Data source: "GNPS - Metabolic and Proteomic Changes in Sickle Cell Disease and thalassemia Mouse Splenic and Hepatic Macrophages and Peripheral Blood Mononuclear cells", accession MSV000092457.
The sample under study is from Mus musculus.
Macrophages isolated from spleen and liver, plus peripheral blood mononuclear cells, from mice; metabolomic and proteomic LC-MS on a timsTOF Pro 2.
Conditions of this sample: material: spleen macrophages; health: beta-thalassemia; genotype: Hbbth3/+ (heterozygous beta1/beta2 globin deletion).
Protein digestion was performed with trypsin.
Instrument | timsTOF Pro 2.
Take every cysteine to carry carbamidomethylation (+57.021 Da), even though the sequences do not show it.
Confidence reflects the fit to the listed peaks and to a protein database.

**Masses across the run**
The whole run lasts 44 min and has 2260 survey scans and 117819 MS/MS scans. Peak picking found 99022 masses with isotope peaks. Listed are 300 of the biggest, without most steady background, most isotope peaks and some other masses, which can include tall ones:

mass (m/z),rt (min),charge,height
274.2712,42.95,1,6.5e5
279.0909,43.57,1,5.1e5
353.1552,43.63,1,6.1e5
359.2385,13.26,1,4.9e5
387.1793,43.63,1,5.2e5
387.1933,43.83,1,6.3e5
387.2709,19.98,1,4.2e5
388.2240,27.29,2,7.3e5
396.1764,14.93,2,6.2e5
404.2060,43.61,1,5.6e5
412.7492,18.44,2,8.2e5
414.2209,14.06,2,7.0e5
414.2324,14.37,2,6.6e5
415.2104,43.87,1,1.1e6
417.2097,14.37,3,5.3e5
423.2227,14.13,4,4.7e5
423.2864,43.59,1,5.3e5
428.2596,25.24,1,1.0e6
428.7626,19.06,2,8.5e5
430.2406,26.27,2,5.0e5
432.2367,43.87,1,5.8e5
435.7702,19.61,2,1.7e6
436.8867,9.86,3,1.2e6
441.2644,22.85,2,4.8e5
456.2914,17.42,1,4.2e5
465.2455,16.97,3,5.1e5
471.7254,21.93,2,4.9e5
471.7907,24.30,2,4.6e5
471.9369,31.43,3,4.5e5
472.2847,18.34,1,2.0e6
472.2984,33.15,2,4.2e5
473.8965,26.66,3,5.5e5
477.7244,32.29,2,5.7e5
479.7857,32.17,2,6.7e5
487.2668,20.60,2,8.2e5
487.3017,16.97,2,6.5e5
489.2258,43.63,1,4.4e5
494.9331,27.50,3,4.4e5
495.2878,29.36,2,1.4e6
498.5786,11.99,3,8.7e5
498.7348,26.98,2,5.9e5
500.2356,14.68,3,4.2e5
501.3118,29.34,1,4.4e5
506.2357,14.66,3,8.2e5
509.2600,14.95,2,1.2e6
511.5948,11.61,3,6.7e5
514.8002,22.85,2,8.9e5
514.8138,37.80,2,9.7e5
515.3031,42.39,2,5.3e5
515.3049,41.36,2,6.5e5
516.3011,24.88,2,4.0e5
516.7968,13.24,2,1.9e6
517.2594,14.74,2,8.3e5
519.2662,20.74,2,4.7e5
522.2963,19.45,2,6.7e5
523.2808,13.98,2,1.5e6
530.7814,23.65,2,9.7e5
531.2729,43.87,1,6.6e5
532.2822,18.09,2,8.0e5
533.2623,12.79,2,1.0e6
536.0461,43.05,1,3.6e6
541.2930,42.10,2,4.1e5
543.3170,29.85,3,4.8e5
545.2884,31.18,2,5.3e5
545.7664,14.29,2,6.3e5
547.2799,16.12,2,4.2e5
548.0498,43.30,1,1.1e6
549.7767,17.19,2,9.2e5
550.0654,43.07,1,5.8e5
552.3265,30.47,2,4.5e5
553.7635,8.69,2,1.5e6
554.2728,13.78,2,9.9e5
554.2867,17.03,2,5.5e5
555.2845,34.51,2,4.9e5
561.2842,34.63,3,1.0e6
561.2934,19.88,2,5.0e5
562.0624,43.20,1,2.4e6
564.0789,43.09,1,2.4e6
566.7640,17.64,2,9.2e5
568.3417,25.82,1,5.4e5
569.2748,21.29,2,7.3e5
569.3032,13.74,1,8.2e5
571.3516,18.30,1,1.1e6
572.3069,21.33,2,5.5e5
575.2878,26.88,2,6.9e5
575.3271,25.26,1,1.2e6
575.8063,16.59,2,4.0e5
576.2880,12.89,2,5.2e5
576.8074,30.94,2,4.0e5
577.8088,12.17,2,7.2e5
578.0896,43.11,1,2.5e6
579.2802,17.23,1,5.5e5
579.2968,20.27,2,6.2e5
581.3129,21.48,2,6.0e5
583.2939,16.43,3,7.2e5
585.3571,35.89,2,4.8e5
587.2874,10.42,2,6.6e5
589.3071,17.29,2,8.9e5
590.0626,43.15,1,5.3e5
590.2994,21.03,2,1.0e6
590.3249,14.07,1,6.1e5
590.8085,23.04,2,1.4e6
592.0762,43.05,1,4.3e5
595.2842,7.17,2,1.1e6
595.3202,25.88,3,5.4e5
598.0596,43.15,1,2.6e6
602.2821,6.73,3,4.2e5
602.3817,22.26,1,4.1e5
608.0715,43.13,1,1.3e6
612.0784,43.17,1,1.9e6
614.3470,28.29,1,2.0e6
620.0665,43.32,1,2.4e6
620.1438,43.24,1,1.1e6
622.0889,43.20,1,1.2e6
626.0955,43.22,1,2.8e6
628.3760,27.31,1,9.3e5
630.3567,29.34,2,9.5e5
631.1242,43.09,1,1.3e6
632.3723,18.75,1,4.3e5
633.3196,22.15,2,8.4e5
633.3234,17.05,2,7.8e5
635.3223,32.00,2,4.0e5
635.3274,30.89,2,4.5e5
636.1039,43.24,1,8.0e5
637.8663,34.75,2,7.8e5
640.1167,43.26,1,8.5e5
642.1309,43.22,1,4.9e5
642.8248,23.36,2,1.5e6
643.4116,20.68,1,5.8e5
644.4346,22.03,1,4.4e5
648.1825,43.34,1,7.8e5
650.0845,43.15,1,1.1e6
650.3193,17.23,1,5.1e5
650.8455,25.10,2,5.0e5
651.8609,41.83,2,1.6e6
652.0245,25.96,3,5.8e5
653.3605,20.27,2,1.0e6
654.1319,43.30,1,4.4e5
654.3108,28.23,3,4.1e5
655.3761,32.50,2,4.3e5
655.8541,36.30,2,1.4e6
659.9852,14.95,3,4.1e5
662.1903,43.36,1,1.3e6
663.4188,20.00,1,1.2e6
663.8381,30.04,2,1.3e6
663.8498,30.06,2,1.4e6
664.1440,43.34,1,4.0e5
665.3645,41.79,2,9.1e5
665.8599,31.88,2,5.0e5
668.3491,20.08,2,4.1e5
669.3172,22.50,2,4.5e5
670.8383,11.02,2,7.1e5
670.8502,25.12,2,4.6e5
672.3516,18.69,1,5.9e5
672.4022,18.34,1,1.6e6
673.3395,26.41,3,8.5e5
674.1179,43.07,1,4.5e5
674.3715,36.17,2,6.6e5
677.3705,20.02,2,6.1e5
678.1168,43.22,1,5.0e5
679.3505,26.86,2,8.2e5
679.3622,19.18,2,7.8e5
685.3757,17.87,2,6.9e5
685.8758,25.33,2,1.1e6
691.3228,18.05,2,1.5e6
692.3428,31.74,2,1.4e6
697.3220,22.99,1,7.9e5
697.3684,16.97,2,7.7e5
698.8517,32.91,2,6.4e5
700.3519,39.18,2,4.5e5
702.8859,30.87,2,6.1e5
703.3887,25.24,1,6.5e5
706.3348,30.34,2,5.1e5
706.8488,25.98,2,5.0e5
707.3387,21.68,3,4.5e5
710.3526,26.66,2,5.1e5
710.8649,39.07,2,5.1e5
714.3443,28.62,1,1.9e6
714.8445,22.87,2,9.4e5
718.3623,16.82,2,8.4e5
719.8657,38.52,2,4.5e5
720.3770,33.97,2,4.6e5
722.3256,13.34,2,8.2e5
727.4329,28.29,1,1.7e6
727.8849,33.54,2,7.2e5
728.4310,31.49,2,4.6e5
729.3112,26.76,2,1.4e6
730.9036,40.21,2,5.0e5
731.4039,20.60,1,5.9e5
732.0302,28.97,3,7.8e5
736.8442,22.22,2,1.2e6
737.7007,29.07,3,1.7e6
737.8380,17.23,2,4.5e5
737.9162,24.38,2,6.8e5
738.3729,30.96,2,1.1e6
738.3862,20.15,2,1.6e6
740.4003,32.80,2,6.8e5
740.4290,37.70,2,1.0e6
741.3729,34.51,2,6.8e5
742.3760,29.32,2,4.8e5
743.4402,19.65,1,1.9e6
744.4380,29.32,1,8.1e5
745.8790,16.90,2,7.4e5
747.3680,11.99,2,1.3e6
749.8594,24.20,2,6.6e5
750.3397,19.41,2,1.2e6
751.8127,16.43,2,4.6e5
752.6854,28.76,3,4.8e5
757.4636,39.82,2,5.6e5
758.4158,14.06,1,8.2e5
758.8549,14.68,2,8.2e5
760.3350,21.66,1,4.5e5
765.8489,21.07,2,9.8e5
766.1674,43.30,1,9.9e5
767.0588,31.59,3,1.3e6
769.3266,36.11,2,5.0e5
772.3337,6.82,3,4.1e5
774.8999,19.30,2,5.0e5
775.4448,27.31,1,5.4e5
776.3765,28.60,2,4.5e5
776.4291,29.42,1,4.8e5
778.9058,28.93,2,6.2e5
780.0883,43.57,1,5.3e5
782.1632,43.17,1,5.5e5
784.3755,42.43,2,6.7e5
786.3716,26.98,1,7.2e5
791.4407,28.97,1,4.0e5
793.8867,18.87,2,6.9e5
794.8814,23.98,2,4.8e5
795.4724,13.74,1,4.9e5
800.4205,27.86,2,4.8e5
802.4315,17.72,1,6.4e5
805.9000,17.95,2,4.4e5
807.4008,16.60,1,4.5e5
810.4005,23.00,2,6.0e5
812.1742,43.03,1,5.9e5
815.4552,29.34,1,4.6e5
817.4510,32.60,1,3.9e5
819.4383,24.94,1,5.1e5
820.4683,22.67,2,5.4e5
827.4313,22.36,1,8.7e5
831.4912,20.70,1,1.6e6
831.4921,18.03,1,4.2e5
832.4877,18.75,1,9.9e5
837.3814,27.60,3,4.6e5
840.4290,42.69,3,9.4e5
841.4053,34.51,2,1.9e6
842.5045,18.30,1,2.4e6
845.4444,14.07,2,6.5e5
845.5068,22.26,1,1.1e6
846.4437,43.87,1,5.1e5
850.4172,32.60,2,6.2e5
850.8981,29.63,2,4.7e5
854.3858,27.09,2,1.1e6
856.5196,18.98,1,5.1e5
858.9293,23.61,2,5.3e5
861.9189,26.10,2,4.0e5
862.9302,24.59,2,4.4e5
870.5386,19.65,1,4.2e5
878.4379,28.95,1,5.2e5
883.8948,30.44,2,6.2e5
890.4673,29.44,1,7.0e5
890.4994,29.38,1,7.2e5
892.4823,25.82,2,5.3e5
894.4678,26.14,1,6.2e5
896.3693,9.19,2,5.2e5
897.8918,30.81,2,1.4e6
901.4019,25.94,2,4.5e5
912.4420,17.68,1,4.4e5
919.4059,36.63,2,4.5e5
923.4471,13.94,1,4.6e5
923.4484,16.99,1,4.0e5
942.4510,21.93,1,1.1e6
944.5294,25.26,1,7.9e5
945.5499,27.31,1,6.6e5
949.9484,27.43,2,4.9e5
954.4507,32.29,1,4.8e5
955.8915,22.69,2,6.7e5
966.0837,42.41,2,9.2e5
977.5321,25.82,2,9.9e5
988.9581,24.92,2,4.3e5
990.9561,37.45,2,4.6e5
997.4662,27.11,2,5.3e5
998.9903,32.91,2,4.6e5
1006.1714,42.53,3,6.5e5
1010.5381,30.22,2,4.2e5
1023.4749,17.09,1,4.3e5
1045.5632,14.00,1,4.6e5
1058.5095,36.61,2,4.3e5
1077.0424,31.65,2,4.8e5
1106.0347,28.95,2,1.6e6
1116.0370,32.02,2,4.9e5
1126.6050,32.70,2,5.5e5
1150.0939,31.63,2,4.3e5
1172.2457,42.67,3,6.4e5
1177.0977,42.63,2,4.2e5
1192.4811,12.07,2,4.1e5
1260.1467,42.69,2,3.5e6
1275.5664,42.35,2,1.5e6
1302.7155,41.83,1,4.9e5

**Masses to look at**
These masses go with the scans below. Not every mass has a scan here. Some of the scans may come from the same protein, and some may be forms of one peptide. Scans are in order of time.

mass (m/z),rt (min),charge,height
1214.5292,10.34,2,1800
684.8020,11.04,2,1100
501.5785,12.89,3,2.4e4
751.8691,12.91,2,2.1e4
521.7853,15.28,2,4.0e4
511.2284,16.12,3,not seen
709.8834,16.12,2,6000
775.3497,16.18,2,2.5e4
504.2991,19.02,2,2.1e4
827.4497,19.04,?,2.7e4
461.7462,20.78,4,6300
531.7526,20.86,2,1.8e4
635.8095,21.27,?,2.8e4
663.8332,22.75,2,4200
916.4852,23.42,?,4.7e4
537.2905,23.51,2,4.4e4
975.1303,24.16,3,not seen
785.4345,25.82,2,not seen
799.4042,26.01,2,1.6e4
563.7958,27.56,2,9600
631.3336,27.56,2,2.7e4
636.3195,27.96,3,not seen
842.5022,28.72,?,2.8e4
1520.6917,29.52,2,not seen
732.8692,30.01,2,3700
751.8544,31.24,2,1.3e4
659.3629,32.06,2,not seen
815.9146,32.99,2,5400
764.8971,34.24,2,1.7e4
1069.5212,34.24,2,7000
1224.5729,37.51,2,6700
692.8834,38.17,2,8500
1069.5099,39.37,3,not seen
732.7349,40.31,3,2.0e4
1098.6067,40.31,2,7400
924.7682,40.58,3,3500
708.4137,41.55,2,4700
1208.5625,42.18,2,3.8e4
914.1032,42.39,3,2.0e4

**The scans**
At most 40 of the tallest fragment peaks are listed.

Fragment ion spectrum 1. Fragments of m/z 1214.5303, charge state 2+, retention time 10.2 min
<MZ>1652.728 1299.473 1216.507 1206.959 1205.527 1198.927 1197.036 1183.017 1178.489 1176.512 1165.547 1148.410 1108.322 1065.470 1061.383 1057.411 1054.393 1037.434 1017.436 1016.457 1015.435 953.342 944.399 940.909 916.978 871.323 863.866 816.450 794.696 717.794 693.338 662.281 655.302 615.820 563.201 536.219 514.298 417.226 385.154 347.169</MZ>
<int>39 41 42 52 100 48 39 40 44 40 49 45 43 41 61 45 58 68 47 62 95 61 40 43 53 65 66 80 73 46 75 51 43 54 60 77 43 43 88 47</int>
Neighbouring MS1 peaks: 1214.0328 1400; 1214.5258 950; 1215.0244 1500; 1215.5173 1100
Putative peptide: ETSLHSPSNTSASHSQGGGP[Oxidation]PTSGM with an M+1 precursor [unlikely, 10%] / ETSLHSPSNTSASHSQGGGPP[Oxidation]TSGM with an M+1 precursor [unlikely, 10%] / ETSLHSPSNTSASHSQGGGPPTSGM[Oxidation] with an M+1 precursor [unlikely, 10%] / ETSLHSP[Oxidation]SNTSASHSQGGGPPTSGM with an M+1 precursor [unlikely, 10%]
Positional isomers that this scan does not fully resolve.
Protein: Synaptophysin-like protein 1 (Sypl1, O09117), if the peptide is right
Matched peaks, taking the likeliest candidate: y7 at 662.281, b6 at 655.302, b10-NH3 at 1037.434, p-NH3++ at 1205.527

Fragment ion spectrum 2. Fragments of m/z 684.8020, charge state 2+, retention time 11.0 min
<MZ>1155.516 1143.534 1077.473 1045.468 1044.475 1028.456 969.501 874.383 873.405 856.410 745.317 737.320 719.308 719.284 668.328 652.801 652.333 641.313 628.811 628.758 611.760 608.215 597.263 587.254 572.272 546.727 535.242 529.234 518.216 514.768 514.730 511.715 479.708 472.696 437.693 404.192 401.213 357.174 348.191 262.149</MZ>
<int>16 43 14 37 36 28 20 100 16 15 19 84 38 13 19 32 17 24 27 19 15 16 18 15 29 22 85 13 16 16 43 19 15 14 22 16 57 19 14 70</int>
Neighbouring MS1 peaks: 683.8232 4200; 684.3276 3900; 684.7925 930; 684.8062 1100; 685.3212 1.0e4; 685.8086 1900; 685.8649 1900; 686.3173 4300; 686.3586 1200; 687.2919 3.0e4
Putative peptide: IYAM[Oxidation]HW[Oxidation]GTDSR [likely, 75%]
Protein: Guanine nucleotide-binding protein G(I)/G(S)/G(T) subunit beta-2 (Gnb2, P62880) (or a close relative), if the peptide is right
Matched peaks: y2 at 262.149, y5 at 535.242, y6 at 737.320, y7 at 874.383, y7++ at 437.693, y9++ at 546.727, b3 at 348.191, y5-NH3 at 518.216, y6-H2O at 719.308, y9-CH4SO at 1028.456, y9-CH4SO++ at 514.730, p-CH4SO++ at 652.801

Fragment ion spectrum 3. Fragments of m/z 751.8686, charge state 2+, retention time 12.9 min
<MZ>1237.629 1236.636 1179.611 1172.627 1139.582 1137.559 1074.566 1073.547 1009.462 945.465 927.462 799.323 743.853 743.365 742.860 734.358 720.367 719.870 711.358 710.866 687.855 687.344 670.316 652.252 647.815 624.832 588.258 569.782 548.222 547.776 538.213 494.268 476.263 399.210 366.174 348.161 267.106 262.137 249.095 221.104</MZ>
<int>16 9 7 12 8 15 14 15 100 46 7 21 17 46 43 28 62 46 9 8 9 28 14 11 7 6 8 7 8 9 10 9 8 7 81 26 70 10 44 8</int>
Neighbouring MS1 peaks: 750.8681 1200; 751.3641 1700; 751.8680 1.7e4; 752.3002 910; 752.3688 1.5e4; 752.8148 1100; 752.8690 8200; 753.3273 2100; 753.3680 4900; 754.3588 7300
Putative peptide: EHVKPLFNM[Oxidation]EDK [confident, 99%]
Protein: Bleomycin hydrolase (Blmh, Q8R016)
Matched peaks: y2 at 262.137, y4 at 538.213, y5 at 652.252, y6 at 799.323, y8 at 1009.462, y9 at 1137.559, y10 at 1236.636, y11++ at 687.344, b2 at 267.106, b3 at 366.174, b4 at 494.268, y5-CH4SO at 588.258, y8-CH4SO at 945.465, y9-CH4SO at 1073.547, y10-CH4SO at 1172.627, b2-H2O at 249.095, b3-H2O at 348.161, b4-H2O at 476.263, b9-H2O++ at 547.776, p-H2O++ at 742.860, p-H2O++ 13C at 743.365

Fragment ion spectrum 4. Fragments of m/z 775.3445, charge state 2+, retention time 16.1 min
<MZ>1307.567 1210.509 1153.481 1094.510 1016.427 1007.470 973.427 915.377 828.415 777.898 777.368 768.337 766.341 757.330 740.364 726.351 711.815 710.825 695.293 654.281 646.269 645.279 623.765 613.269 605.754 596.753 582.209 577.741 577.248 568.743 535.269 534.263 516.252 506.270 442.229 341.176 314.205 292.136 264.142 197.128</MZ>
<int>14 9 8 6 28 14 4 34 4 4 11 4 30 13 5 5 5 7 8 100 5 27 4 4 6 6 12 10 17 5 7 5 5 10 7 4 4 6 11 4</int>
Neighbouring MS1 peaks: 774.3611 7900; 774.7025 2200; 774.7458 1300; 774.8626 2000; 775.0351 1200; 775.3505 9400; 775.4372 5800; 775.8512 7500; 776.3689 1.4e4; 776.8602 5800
Putative peptide: ELPGHTGYLSCCR [confident, 99%]
Protein: Guanine nucleotide-binding protein G(I)/G(S)/G(T) subunit beta-2 (Gnb2, P62880) (or a close relative)
Matched peaks: y4 at 582.209, y5 at 695.293, y7 at 915.377, y8 at 1016.427, y9 at 1153.481, y9++ at 577.248, y10 at 1210.509, y10++ at 605.754, y11 at 1307.567, y11++ at 654.281, y12++ at 710.825, b5 at 534.263, y10-H2O++ at 596.753, y11-H2O++ at 645.279, b5-H2O at 516.252, a5 at 506.270, p-H2O++ at 766.341, int PGHTGY at 613.269

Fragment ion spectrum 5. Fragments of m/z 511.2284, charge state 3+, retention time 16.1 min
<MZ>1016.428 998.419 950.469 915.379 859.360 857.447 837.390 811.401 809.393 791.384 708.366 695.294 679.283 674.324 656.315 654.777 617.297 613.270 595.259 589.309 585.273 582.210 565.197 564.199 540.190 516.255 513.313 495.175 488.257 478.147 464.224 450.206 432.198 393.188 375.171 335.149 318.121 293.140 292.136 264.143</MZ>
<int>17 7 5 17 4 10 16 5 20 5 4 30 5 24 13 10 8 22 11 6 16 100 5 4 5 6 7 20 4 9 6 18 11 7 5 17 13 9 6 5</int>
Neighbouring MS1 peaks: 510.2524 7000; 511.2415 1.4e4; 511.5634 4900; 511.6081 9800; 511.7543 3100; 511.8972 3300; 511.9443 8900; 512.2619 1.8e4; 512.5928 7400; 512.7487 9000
Against scan 4, this peptide measures about 18.01 Da lighter. Shared peaks include that scan's y4, y5, y7 and y8. Shifted by that mass: scan 4's b5 to 516.255.
Putative peptide: [Glu->pyro-Glu]-ELPGHTGYLSCCR [likely, 70%]
Protein: Guanine nucleotide-binding protein G(I)/G(S)/G(T) subunit beta-2 (Gnb2, P62880) (or a close relative), if the peptide is right
Matched peaks: y2 at 335.149, y3 at 495.175, y4 at 582.210, y5 at 695.294, y7 at 915.379, y8 at 1016.428, b5 at 516.255, b6 at 617.297, b7 at 674.324, b8 at 837.390, b9 at 950.469, b12++ at 679.283, y2-NH3 at 318.121, y4-H2O at 564.199, y8-H2O at 998.419, b7-H2O at 656.315, a5 at 488.257, a6 at 589.309, a8 at 809.393, int PGHT at 393.188, int PGHTG at 450.206, int PGHTGY at 613.270

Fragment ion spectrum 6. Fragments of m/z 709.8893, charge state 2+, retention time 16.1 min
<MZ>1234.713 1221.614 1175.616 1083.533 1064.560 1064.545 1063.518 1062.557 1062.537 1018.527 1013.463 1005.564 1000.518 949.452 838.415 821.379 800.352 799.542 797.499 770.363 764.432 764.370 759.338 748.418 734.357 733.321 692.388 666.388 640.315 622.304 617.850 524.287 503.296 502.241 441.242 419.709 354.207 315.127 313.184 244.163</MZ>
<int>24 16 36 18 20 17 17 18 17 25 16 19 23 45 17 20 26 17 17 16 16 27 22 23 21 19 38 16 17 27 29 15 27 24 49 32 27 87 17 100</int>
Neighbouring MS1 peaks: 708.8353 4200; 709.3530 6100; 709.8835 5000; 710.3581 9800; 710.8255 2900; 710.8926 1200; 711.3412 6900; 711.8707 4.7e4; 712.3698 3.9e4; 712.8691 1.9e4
Putative peptide: NAEVAHQAQLLPK [confident, 99%]
Protein: WD repeat- and FYVE domain-containing protein 4 (Wdfy4, E9Q2M9)
Matched peaks: y2 at 244.163, y7 at 797.499, y9 at 1005.564, y9++ at 503.296, b3 at 315.127, b6 at 622.304, b8 at 821.379, b9 at 949.452, b10 at 1062.537, b11 at 1175.616, b7-NH3 at 733.321

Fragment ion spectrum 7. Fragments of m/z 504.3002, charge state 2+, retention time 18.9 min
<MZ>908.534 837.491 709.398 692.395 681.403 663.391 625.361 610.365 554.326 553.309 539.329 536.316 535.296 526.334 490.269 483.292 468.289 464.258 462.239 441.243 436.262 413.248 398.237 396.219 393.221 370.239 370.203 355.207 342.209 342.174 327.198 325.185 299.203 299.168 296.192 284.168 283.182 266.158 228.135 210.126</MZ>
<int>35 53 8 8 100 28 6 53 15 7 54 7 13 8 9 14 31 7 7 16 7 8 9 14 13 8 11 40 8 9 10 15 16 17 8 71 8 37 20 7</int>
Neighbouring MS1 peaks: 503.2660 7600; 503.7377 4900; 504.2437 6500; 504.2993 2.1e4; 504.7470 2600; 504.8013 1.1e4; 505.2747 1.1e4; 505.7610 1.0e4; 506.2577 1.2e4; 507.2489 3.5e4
Putative peptide: VAKQTPHVK [unlikely, 25%]
Protein: Tyrosine-protein phosphatase non-receptor type 13 (Ptpn13, Q64512), if the peptide is right
Matched peaks: y6 at 709.398, y6++ at 355.207, y7 at 837.491, y8 at 908.534, b3 at 299.203, b6 at 625.361

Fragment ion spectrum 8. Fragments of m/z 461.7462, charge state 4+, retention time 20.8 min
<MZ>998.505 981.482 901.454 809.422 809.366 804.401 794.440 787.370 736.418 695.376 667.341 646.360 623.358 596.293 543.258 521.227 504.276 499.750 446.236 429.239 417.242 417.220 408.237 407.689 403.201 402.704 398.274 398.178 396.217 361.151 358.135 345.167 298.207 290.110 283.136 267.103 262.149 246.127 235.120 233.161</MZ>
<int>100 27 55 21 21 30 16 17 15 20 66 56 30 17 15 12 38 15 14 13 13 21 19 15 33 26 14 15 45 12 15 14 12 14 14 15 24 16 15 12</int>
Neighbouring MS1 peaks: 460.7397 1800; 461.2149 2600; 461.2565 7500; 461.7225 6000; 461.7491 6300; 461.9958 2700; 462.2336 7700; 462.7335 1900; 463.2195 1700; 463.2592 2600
Putative peptide: FIIQSEKPPHYLESR [probable, 90%]
Protein: Insulin-degrading enzyme (Ide, Q9JHR7)
Matched peaks: y2 at 262.149, y4 at 504.276, y5 at 667.341, y6 at 804.401, y6++ at 402.704, y7 at 901.454, y8 at 998.505, y8++ at 499.750, y6-NH3 at 787.370, y8-NH3 at 981.482, a2 at 233.161, int PH at 235.120, int HYLE at 543.258

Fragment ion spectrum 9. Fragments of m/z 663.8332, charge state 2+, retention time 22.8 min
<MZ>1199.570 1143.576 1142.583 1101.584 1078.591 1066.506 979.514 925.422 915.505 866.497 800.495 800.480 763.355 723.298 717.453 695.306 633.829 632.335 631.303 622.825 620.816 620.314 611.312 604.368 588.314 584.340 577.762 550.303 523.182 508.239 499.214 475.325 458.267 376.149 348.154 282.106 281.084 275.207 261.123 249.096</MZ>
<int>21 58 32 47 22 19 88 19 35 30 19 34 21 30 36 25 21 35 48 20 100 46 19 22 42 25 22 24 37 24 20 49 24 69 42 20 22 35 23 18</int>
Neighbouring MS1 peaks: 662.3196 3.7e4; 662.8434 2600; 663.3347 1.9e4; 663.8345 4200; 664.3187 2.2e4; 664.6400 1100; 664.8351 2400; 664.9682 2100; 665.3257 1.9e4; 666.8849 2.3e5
Putative peptide: SPYDM[Oxidation]LESIKK [confident, 99%]
Protein: Annexin A2 (Anxa2, P07356)
Matched peaks: y2 at 275.207, y4 at 475.325, y5 at 604.368, y6 at 717.453, y8 at 979.514, y9 at 1142.583, y10++ at 620.314, b3 at 348.154, b6 at 723.298, y10-H2O++ at 611.312, a6 at 695.306, int PYD at 376.149, int PYDM[Oxidation] at 523.182

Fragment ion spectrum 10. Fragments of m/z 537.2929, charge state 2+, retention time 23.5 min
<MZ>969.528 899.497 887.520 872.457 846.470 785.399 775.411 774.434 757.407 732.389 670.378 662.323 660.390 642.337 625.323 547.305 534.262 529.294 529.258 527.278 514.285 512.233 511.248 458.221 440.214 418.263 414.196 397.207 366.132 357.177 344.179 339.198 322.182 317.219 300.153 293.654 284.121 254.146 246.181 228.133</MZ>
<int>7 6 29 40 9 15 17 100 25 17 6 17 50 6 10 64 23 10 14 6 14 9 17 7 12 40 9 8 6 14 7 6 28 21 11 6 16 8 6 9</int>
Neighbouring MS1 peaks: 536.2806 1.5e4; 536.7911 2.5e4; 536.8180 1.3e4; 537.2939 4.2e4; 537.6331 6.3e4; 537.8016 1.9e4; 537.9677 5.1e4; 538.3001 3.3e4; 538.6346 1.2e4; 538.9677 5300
Putative peptide: DALNIETAVK [confident, 99%]
Protein: Annexin A2 (Anxa2, P07356)
Matched peaks: y2 at 246.181, y3 at 317.219, y4 at 418.263, y5 at 547.305, y6 at 660.390, y7 at 774.434, y8 at 887.520, b3 at 300.153, b4 at 414.196, b5 at 527.278, y5-H2O at 529.294, y6-NH3++ at 322.182, y7-NH3 at 757.407, int LN at 228.133, int IET at 344.179, int NIE at 357.177, int NIET at 458.221

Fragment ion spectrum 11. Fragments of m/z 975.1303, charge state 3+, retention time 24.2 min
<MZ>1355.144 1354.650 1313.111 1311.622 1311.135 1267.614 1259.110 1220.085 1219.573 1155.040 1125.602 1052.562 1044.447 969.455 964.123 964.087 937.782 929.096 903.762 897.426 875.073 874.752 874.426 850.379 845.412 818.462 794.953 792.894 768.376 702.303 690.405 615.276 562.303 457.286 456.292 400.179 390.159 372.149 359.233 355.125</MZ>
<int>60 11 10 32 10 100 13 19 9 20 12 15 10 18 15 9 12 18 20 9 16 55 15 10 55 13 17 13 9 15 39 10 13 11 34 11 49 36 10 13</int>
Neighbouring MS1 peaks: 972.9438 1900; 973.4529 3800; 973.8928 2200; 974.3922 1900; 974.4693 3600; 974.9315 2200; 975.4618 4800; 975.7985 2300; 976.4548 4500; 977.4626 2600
Putative peptide: NTSSPGASAEASHAAEGFQASFQPHPALR [probable, 90%]
Protein: WD repeat- and FYVE domain-containing protein 4 (Wdfy4, E9Q2M9)
Matched peaks: y4 at 456.292, y6 at 690.405, y7 at 818.462, y9 at 1052.562, y10++ at 562.303, y14++ at 792.894, y22++ at 1155.040, y25++ at 1267.614, y26++ at 1311.135, y26+++ at 874.426, y27++ at 1354.650, b4 at 390.159, b7 at 615.276, b8 at 702.303, y25-NH3++ at 1259.110, b4-H2O at 372.149, b22-H2O++ at 1044.447, p-NH3+++ at 969.455

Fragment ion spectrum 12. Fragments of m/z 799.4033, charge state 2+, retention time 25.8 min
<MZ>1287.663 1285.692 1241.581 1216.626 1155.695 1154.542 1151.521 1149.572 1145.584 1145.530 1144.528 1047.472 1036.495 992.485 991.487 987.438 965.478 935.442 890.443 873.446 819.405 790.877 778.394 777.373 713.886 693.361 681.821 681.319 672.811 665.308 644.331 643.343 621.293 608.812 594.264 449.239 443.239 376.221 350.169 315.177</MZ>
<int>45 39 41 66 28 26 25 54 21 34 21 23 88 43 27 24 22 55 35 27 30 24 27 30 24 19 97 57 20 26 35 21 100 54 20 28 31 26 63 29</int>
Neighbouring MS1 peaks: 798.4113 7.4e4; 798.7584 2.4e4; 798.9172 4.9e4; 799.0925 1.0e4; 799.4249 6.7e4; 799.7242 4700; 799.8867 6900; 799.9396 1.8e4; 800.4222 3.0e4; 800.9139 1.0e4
Putative peptide: SVYVLTGTDSETLGR [probable, 90%]
Protein: WD repeat- and FYVE domain-containing protein 4 (Wdfy4, E9Q2M9)
Matched peaks: y7 at 777.373, y9 at 935.442, y10 at 1036.495, y11 at 1149.572, b3 at 350.169, b4 at 449.239, y6-H2O at 644.331, int YVL at 376.221

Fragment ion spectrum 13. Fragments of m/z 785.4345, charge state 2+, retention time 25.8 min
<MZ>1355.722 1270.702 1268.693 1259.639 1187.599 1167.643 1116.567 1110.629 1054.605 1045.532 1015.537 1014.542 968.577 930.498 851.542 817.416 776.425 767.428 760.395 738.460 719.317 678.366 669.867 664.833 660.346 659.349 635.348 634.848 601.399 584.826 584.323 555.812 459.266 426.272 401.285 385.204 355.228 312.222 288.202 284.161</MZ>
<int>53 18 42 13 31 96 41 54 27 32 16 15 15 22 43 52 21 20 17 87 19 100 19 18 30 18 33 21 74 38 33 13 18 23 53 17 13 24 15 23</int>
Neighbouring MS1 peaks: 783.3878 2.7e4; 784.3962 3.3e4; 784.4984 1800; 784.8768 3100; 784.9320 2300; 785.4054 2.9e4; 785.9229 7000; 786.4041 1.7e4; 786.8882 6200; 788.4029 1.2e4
Putative peptide: TLSTGGSDLHSILIR [confident, 99%]
Protein: WD repeat- and FYVE domain-containing protein 4 (Wdfy4, E9Q2M9)
Matched peaks: y2 at 288.202, y3 at 401.285, y5 at 601.399, y6 at 738.460, y7 at 851.542, y7++ at 426.272, y10 at 1110.629, y10++ at 555.812, y11 at 1167.643, y11++ at 584.323, y12 at 1268.693, y12++ at 634.848, y13 at 1355.722, y13++ at 678.366, b8 at 719.317, b3-H2O at 284.161, b4-H2O at 385.204, p-H2O++ at 776.425, y11++ 13C at 584.826, y12++ 13C at 635.348

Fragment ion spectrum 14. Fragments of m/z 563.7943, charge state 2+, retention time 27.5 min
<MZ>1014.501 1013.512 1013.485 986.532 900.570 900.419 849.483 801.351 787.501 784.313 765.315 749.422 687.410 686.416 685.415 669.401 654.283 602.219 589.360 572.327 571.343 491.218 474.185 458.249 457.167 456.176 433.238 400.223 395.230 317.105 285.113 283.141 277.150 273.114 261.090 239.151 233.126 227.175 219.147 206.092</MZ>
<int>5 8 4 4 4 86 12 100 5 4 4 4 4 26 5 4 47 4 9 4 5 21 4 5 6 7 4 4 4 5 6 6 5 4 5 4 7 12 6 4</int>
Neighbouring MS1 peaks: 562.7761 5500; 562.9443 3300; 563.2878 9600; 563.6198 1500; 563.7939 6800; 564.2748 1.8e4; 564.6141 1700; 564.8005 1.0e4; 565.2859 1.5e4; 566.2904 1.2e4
Putative peptide: LLVFYNSDR [confident, 99%]
Protein: WD repeat- and FYVE domain-containing protein 4 (Wdfy4, E9Q2M9)
Matched peaks: y4 at 491.218, y5 at 654.283, y6 at 801.351, y7 at 900.419, y8 at 1013.512, b2 at 227.175, int NSD at 317.105

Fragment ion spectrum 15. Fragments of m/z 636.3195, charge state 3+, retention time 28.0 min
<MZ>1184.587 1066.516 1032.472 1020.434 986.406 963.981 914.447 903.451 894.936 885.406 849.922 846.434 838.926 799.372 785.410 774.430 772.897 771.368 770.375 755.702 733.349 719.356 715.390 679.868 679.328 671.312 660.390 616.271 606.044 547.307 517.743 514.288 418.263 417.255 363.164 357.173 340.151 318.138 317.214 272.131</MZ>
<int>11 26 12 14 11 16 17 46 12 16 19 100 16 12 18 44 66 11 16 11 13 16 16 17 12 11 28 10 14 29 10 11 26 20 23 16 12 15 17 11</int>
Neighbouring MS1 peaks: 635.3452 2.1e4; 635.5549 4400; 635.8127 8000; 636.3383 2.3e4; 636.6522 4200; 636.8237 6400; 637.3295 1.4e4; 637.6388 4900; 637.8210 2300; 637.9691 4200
Against scan 10, this peptide measures about 833.37 Da heavier. Shared peaks include scan 10's y3, y4, y5, y6 and y7.
Putative peptide: TNFDAERDALNIETAVK [confident, 99%]
Protein: Annexin A2 (Anxa2, P07356)
Matched peaks: y3 at 317.214, y4 at 418.263, y5 at 547.307, y6 at 660.390, y7 at 774.430, y12++ at 679.868, y13++ at 715.390, y14++ at 772.897, y15++ at 846.434, y16++ at 903.451, b3 at 363.164, b9 at 1020.434, y16-NH3++ at 894.936, int NIE at 357.173

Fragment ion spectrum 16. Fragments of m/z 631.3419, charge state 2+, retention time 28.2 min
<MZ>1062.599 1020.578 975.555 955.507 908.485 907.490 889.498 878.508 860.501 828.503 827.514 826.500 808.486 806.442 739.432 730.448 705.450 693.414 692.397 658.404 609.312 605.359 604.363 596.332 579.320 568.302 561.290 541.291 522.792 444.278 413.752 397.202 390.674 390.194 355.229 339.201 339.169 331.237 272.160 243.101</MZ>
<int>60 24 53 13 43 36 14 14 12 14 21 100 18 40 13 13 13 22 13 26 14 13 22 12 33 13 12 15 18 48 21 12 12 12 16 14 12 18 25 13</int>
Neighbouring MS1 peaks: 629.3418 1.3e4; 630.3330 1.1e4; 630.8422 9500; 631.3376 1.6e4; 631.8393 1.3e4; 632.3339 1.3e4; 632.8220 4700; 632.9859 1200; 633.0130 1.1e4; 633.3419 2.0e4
Putative peptide: AQSPSVIQYLR [confident, 99%]
Protein: WD repeat- and FYVE domain-containing protein 4 (Wdfy4, E9Q2M9)
Matched peaks: y4 at 579.320, y5 at 692.397, y7 at 878.508, y8 at 975.555, y9 at 1062.599, y7-H2O at 860.501, y9-H2O++ at 522.792

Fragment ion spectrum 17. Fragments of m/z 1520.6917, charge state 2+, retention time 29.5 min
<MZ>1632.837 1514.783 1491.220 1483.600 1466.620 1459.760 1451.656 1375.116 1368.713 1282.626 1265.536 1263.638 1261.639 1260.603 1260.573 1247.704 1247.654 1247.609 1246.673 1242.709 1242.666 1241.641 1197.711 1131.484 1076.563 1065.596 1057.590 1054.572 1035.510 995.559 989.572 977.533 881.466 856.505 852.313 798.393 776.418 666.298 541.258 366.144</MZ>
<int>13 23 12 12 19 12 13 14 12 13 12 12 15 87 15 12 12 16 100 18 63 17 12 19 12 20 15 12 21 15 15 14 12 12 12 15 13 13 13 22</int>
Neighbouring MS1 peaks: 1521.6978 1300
Putative peptide: none found

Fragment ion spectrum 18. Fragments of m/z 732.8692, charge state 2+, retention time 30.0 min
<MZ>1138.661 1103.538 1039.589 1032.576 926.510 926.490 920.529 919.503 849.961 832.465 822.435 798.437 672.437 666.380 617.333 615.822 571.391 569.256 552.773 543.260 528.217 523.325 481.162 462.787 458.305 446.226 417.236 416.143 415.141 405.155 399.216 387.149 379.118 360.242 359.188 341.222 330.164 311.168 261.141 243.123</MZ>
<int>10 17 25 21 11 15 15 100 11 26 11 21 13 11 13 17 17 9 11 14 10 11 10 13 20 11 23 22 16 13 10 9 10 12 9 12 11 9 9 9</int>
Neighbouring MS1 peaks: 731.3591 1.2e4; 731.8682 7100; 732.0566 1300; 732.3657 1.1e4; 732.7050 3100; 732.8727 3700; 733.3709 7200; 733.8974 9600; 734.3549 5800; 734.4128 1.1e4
Putative peptide: ESSELSCTLVALR [confident, 99%]
Protein: WD repeat- and FYVE domain-containing protein 4 (Wdfy4, E9Q2M9)
Matched peaks: y4 at 458.305, y5 at 571.391, y6 at 672.437, y7 at 832.465, y8 at 919.503, y9 at 1032.576, y11-H2O++ at 615.822, b4-H2O at 415.141, b5-H2O at 528.217, int SEL at 330.164

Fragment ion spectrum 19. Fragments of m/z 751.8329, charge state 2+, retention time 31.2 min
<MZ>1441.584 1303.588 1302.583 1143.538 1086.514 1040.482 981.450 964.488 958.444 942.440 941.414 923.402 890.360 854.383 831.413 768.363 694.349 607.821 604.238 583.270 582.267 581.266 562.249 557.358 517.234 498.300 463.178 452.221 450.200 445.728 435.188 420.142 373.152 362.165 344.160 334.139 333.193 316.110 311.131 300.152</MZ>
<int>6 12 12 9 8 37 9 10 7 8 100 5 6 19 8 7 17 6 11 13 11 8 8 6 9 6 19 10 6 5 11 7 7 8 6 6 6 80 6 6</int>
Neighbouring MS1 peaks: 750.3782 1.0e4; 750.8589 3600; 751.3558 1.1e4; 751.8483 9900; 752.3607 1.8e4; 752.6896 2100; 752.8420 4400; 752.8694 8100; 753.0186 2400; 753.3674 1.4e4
Putative peptide: AEDFVSCIENYR [confident, 99%]
Protein: WD repeat- and FYVE domain-containing protein 4 (Wdfy4, E9Q2M9)
Matched peaks: y3 at 452.221, y4 at 581.266, y5 at 694.349, y6 at 854.383, y7 at 941.414, y8 at 1040.482, y10 at 1302.583, b3 at 316.110, b4 at 463.178, b5 at 562.249, y7-H2O at 923.402, a4 at 435.188, y10 13C at 1303.588

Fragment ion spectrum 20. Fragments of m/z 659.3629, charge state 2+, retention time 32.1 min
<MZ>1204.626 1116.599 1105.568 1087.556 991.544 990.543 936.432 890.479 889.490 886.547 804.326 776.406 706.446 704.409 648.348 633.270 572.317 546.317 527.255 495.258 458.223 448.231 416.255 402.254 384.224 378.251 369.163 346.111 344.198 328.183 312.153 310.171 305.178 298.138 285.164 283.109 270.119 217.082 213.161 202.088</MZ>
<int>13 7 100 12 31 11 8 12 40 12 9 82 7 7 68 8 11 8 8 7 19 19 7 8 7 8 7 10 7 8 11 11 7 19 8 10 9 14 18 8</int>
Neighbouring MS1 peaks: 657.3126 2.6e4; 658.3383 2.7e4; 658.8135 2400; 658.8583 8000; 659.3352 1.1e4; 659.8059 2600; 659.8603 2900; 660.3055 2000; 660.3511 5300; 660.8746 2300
Putative peptide: IVDTLQSIICR [confident, 99%]
Protein: Sec1 family domain-containing protein 2 (Scfd2, Q8BTY8)
Matched peaks: y3 at 448.231, y5 at 648.348, y6 at 776.406, y7 at 889.490, y8 at 990.543, y9 at 1105.568, y10 at 1204.626, b2 at 213.161, b3 at 328.183, y9-H2O at 1087.556, b3-H2O at 310.171, int DT at 217.082, int DTLQ at 458.223

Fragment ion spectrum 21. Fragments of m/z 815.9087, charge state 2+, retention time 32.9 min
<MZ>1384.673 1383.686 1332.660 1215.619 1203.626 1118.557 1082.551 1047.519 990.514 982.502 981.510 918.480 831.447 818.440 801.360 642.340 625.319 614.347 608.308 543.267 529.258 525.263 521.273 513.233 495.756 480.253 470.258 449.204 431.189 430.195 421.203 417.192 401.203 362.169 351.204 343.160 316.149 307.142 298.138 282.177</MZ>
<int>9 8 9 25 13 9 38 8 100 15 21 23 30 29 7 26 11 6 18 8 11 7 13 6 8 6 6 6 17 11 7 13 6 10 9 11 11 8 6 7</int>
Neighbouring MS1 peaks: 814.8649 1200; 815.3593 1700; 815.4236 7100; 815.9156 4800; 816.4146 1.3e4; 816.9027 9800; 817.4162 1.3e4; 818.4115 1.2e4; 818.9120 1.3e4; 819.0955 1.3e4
Putative peptide: VFDSVTYPQLEGFK with an M+1 precursor [confident, 99%]
Protein: WD repeat- and FYVE domain-containing protein 4 (Wdfy4, E9Q2M9)
Matched peaks: y3 at 351.204, y4 at 480.253, y7 at 818.440, y8 at 981.510, y9 at 1082.551, y12 at 1383.686, b3 at 362.169, b4 at 449.204, y7-NH3++ at 401.203, b4-H2O at 431.189

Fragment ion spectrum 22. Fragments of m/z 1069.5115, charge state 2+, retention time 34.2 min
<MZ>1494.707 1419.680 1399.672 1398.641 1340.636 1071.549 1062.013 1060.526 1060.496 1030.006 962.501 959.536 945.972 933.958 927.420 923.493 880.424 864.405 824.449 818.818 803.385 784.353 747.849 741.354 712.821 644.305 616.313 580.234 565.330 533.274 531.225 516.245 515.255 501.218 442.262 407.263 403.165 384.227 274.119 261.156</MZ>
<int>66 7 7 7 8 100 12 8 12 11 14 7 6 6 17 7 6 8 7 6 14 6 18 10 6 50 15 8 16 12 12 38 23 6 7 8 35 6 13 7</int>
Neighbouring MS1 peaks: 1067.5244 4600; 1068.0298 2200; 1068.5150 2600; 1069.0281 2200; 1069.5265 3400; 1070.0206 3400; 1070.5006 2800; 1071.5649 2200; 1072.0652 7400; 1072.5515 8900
Putative peptide: LCELQPGEQCCVVGTLFK [confident, 99%]
Protein: DNA polymerase delta subunit 2 (Pold2, O35654)
Matched peaks: y3 at 407.263, y5 at 565.330, y8 at 923.493, y11 at 1340.636, y13 at 1494.707, y13++ at 747.849, b2 at 274.119, b3 at 403.165, b4 at 516.245, b5 at 644.305, b6 at 741.354, b8 at 927.420, p-H2O++ at 1060.496, int LF at 261.156

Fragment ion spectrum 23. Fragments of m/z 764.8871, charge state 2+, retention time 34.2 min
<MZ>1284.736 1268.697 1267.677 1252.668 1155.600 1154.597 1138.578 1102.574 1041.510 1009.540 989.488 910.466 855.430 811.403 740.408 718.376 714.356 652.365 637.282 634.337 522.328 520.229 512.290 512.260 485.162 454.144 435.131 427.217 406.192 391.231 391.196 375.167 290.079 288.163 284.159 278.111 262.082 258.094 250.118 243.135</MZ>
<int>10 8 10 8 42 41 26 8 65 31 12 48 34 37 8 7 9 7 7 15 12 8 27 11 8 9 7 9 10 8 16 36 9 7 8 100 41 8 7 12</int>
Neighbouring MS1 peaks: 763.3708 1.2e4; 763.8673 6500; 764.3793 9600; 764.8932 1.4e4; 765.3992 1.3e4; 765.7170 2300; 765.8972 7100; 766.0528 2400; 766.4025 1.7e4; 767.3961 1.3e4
Putative peptide: TCILWDLDHLSR [confident, 98%]
Protein: WD repeat- and FYVE domain-containing protein 4 (Wdfy4, E9Q2M9)
Matched peaks: y4 at 512.290, y6 at 740.408, y7 at 855.430, y8 at 1041.510, y9 at 1154.597, y10 at 1267.677, y10++ at 634.337, y11++ at 714.356, b2 at 262.082, b3 at 375.167, y8-H2O++ at 512.260, y9 13C at 1155.600
Further peaks fit a co-eluting peptide: YNIEVVCEYIVK [z=2] - b2 at 278.111, b3 at 391.196, y4 at 522.328, b6 at 718.376, y6 at 811.403, y7 at 910.466, y8 at 1009.540, y9 at 1138.578

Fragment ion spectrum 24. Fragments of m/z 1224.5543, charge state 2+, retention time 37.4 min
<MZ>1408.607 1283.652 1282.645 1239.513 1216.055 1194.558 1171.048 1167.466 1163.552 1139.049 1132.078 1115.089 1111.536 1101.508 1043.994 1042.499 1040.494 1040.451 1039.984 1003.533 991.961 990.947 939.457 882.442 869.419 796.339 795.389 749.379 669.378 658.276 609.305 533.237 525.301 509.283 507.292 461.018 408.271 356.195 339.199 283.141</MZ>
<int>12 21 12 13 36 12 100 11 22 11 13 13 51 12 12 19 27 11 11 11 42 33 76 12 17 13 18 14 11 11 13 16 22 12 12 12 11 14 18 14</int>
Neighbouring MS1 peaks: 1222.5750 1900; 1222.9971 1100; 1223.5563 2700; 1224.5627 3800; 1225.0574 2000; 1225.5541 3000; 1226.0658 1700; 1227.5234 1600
Putative peptide: VSCLGVTDDGM[Dioxidation]AVATGSWDSFLK [unlikely, 35%]
Protein: Guanine nucleotide-binding protein G(I)/G(S)/G(T) subunit beta-2 (Gnb2, P62880) (or a close relative), if the peptide is right
Matched peaks: y6 at 795.389, y7 at 882.442, y8 at 939.457, y9 at 1040.494, y10 at 1111.536, b11 at 1167.466, b14 at 1408.607, y20-H2O++ at 1042.499, p-NH3++ at 1216.055

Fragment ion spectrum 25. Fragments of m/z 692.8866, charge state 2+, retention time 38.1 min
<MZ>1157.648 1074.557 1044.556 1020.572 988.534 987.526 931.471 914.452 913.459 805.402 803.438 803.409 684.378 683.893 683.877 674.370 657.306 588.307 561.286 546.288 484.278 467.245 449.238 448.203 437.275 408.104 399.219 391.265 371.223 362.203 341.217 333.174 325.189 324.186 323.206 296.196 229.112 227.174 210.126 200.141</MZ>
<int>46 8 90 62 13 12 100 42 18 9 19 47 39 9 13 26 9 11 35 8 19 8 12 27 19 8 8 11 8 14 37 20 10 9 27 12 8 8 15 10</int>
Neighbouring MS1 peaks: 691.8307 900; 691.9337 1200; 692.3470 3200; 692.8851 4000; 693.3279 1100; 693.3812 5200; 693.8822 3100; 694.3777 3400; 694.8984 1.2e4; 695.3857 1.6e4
Putative peptide: QVILQELLDGEK [confident, 99%]
Protein: WD repeat- and FYVE domain-containing protein 4 (Wdfy4, E9Q2M9)
Matched peaks: y3 at 333.174, y4 at 448.203, y5 at 561.286, y6 at 674.370, y7 at 803.409, y8 at 931.471, y9 at 1044.556, y10 at 1157.648, b3 at 341.217, y8-H2O at 913.459, y8-NH3 at 914.452, b2-H2O at 210.126, b3-H2O at 323.206, b4-NH3 at 437.275, a2 at 200.141, p-H2O++ at 683.877, p-NH3++ at 684.378, int IL at 227.174, int ILQE at 484.278

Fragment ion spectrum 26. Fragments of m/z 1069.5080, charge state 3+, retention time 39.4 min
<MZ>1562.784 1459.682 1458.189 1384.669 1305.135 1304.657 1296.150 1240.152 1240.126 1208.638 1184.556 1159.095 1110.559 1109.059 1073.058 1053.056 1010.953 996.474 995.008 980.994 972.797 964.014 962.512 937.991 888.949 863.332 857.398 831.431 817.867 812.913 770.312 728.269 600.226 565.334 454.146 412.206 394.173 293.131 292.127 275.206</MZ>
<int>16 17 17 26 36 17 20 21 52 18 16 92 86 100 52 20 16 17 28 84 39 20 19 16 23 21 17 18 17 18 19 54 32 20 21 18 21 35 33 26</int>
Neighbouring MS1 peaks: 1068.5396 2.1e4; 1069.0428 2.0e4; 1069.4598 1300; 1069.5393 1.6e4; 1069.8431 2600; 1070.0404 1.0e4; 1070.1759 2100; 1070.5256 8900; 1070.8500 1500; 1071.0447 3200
Putative peptide: GYAFCEYVDINVTDQAIAGLNGM[Oxidation]QLGDKK [probable, 90%]
Protein: Splicing factor U2AF 65 kDa subunit (U2af2, P26369)
Matched peaks: y2 at 275.206, y18++ at 937.991, y19++ at 995.008, y21++ at 1109.059, y23++ at 1240.126, y24++ at 1304.657, y25++ at 1384.669, y26++ at 1458.189, b3 at 292.127, b6 at 728.269, y24-NH3++ at 1296.150

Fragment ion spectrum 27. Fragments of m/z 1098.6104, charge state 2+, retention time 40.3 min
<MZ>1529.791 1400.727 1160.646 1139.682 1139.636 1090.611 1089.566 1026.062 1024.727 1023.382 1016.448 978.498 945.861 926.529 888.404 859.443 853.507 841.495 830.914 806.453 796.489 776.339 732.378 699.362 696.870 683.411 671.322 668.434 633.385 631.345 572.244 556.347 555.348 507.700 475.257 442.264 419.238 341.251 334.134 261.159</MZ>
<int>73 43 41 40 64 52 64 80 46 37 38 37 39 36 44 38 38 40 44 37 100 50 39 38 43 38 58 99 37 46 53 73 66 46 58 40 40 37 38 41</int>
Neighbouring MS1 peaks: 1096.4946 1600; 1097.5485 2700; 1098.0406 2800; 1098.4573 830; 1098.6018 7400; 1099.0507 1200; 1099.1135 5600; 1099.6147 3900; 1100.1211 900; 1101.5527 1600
Putative peptide: KLEALLQGGEVEEVILQAEK [probable, 90%]
Protein: NADH dehydrogenase [ubiquinone] 1 alpha subcomplex subunit 5 (Ndufa5, Q9CPP6)
Matched peaks: y4 at 475.257, y13 at 1400.727, b4 at 442.264, b5 at 555.348, b6 at 668.434, b7 at 796.489, b8 at 853.507, y6-H2O at 683.411, y10-H2O at 1139.636, y19-NH3++ at 1026.062

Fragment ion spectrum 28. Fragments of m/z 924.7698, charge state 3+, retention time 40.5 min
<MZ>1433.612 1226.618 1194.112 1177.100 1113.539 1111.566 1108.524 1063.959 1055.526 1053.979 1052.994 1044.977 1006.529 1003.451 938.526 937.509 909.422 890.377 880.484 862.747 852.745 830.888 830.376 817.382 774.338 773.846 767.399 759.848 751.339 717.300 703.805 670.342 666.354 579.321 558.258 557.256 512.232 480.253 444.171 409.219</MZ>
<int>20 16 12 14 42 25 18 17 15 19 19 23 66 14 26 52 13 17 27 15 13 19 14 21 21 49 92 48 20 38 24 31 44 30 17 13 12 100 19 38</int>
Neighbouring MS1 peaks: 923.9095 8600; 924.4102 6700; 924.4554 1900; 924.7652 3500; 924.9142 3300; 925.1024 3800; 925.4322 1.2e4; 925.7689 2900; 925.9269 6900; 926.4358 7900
Putative peptide: no peptide assigned

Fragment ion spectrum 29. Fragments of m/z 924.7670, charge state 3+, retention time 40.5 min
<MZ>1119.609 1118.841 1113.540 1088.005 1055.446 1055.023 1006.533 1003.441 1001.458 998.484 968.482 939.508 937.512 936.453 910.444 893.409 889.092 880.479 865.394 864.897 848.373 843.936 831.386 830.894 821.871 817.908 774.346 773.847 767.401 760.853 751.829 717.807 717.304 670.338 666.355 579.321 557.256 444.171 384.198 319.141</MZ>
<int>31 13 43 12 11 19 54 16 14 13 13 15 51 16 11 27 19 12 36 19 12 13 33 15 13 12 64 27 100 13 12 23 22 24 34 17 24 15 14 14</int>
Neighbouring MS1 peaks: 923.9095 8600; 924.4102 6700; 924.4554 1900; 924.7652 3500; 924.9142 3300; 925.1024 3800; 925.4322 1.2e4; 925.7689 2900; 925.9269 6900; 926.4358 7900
Putative peptide: no reliable match

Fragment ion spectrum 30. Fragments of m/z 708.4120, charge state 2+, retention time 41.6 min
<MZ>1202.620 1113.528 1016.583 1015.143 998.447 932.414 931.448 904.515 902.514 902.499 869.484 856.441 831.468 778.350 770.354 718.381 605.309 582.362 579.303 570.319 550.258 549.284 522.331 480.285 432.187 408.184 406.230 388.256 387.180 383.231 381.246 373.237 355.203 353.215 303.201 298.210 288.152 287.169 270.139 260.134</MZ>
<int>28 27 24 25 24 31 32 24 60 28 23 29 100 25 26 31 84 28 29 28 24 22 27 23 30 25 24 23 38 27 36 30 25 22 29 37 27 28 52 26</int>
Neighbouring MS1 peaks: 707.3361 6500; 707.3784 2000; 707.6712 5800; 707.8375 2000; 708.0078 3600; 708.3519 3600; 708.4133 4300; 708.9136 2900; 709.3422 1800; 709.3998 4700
Putative peptide: VSTIIAILGCQLK [confident, 99%]
Protein: WD repeat- and FYVE domain-containing protein 4 (Wdfy4, E9Q2M9)
Matched peaks: y3 at 388.256, y5 at 605.309, y6 at 718.381, y7 at 831.468, y8 at 902.514, b3 at 288.152, b4-H2O at 383.231, int IIA at 298.210

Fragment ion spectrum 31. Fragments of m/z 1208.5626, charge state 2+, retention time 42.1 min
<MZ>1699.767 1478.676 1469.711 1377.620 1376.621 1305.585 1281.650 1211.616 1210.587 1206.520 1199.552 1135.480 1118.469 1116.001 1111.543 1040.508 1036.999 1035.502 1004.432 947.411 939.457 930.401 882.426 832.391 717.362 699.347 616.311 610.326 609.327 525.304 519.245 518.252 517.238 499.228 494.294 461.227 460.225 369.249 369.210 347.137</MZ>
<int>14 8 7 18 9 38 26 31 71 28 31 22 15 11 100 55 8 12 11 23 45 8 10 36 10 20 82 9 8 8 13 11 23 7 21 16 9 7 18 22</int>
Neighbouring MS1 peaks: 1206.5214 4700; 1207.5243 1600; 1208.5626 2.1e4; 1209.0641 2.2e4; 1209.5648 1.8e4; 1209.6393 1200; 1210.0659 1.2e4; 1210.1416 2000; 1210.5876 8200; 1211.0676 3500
Putative peptide: VSCLGVTDDGMAVATGSWDSFLK [confident, 99%]
Protein: Guanine nucleotide-binding protein G(I)/G(S)/G(T) subunit beta-2 (Gnb2, P62880) (or a close relative)
Matched peaks: y4 at 494.294, y5 at 609.327, y7 at 882.426, y8 at 939.457, y9 at 1040.508, y10 at 1111.543, y12 at 1281.650, y14 at 1469.711, y16 at 1699.767, y20++ at 1035.502, b3 at 347.137, b4 at 460.225, b5 at 517.238, b6 at 616.311, b7 at 717.362, b8 at 832.391, b9 at 947.411, b10 at 1004.432, b11 at 1135.480, b12 at 1206.520, b13 at 1305.585, b14 at 1376.621, b5-H2O at 499.228, b7-H2O at 699.347, p-H2O++ at 1199.552

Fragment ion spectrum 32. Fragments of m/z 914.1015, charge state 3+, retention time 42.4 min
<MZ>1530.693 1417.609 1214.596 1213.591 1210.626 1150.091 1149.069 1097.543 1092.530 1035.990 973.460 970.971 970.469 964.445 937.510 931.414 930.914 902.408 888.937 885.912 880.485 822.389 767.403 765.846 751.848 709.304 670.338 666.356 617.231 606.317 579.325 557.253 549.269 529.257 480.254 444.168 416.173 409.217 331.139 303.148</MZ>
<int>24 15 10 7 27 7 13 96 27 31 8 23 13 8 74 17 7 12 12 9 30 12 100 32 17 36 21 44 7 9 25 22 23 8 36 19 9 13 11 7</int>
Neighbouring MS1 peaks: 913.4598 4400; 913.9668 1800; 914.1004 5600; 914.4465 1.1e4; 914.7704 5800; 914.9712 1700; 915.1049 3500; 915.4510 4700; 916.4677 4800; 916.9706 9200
Putative peptide: ADQELLMYSHDNIICGITSVAFSR [confident, 99%]
Protein: Guanine nucleotide-binding protein G(I)/G(S)/G(T) subunit beta-2 (Gnb2, P62880)
Matched peaks: y3 at 409.217, y4 at 480.254, y5 at 579.325, y6 at 666.356, y7 at 767.403, y8 at 880.485, y9 at 937.510, y10 at 1097.543, y10++ at 549.269, y11 at 1210.626, y16++ at 888.937, y17++ at 970.469, y18++ at 1035.990, y19++ at 1092.530, y20++ at 1149.069, y21++ at 1213.591, b4 at 444.168, b5 at 557.253, b6 at 670.338, b8 at 964.445, b12 at 1417.609, b12++ at 709.304, b13 at 1530.693, b13++ at 765.846, b14++ at 822.389, b15++ at 902.408, b16++ at 930.914, a5 at 529.257, y17++ 13C at 970.971

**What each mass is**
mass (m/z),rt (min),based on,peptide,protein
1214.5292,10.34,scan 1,ETSLHSPSNTSASHSQGGGP[Oxidation]PTSGM with an M+1 precursor (only a guess),"Sypl1, if the peptide is right"
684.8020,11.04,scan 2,IYAM[Oxidation]HW[Oxidation]GTDSR (uncertain),"Gnb2 (or a close relative), if the peptide is right"
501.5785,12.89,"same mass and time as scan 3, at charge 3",EHVKPLFNM[Oxidation]EDK,Blmh
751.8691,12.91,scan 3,EHVKPLFNM[Oxidation]EDK,Blmh
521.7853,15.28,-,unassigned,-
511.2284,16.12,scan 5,[Glu->pyro-Glu]-ELPGHTGYLSCCR (uncertain),"Gnb2 (or a close relative), if the peptide is right"
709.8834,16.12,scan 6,NAEVAHQAQLLPK,Wdfy4
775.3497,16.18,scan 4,ELPGHTGYLSCCR,Gnb2 (or a close relative)
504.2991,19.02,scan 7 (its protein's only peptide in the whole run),VAKQTPHVK (only a guess),"Ptpn13, if the peptide is right (rests on one peptide)"
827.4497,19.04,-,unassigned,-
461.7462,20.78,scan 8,FIIQSEKPPHYLESR,Ide
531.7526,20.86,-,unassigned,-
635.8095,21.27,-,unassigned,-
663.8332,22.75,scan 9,SPYDM[Oxidation]LESIKK,Anxa2
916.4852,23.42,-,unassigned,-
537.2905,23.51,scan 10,DALNIETAVK,Anxa2
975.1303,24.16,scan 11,NTSSPGASAEASHAAEGFQASFQPHPALR,Wdfy4
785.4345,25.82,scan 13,TLSTGGSDLHSILIR,Wdfy4
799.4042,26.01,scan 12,SVYVLTGTDSETLGR,Wdfy4
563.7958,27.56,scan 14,LLVFYNSDR,Wdfy4
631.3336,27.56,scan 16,AQSPSVIQYLR,Wdfy4
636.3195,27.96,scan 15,TNFDAERDALNIETAVK,Anxa2
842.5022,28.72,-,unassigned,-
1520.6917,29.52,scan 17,unassigned,-
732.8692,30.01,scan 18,ESSELSCTLVALR,Wdfy4
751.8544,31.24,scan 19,AEDFVSCIENYR,Wdfy4
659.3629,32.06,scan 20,IVDTLQSIICR,Scfd2
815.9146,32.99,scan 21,VFDSVTYPQLEGFK with an M+1 precursor,Wdfy4
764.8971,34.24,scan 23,TCILWDLDHLSR,Wdfy4
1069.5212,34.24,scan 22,LCELQPGEQCCVVGTLFK,Pold2
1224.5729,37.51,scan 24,VSCLGVTDDGM[Dioxidation]AVATGSWDSFLK (only a guess),"Gnb2 (or a close relative), if the peptide is right"
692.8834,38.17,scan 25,QVILQELLDGEK,Wdfy4
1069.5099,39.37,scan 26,GYAFCEYVDINVTDQAIAGLNGM[Oxidation]QLGDKK,U2af2
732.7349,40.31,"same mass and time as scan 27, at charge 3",KLEALLQGGEVEEVILQAEK,Ndufa5
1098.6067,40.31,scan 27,KLEALLQGGEVEEVILQAEK,Ndufa5
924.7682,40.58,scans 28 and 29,unassigned,-
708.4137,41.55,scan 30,VSTIIAILGCQLK,Wdfy4
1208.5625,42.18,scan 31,VSCLGVTDDGMAVATGSWDSFLK,Gnb2 (or a close relative)
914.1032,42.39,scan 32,ADQELLMYSHDNIICGITSVAFSR,Gnb2

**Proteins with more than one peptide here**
- Scans 4, 31 and 32: 3 peptides of Guanine nucleotide-binding protein G(I)/G(S)/G(T) subunit beta-2 (Gnb2, P62880). These scans cover residues 138-150, 257-280 and 315-337 of its 340 residues. 2 of the peptides could also come from a close relative. Scans 2, 5 and 24 may belong here too.
- Scans 6, 11, 12, 13, 14, 16, 18, 19, 21, 23, 25 and 30: 12 peptides of WD repeat- and FYVE domain-containing protein 4 (Wdfy4, E9Q2M9). These scans cover residues 143-157, 250-260, 357-370, 476-488, 892-906, 1493-1505, 1520-1532, 1837-1865, 2214-2225, 2376-2387, 2492-2500 and 3004-3015 of its 3183 residues.
- Scans 9, 10 and 15: 3 peptides of Annexin A2 (Anxa2, P07356). These scans cover residues 31-47 and 236-246 of its 339 residues.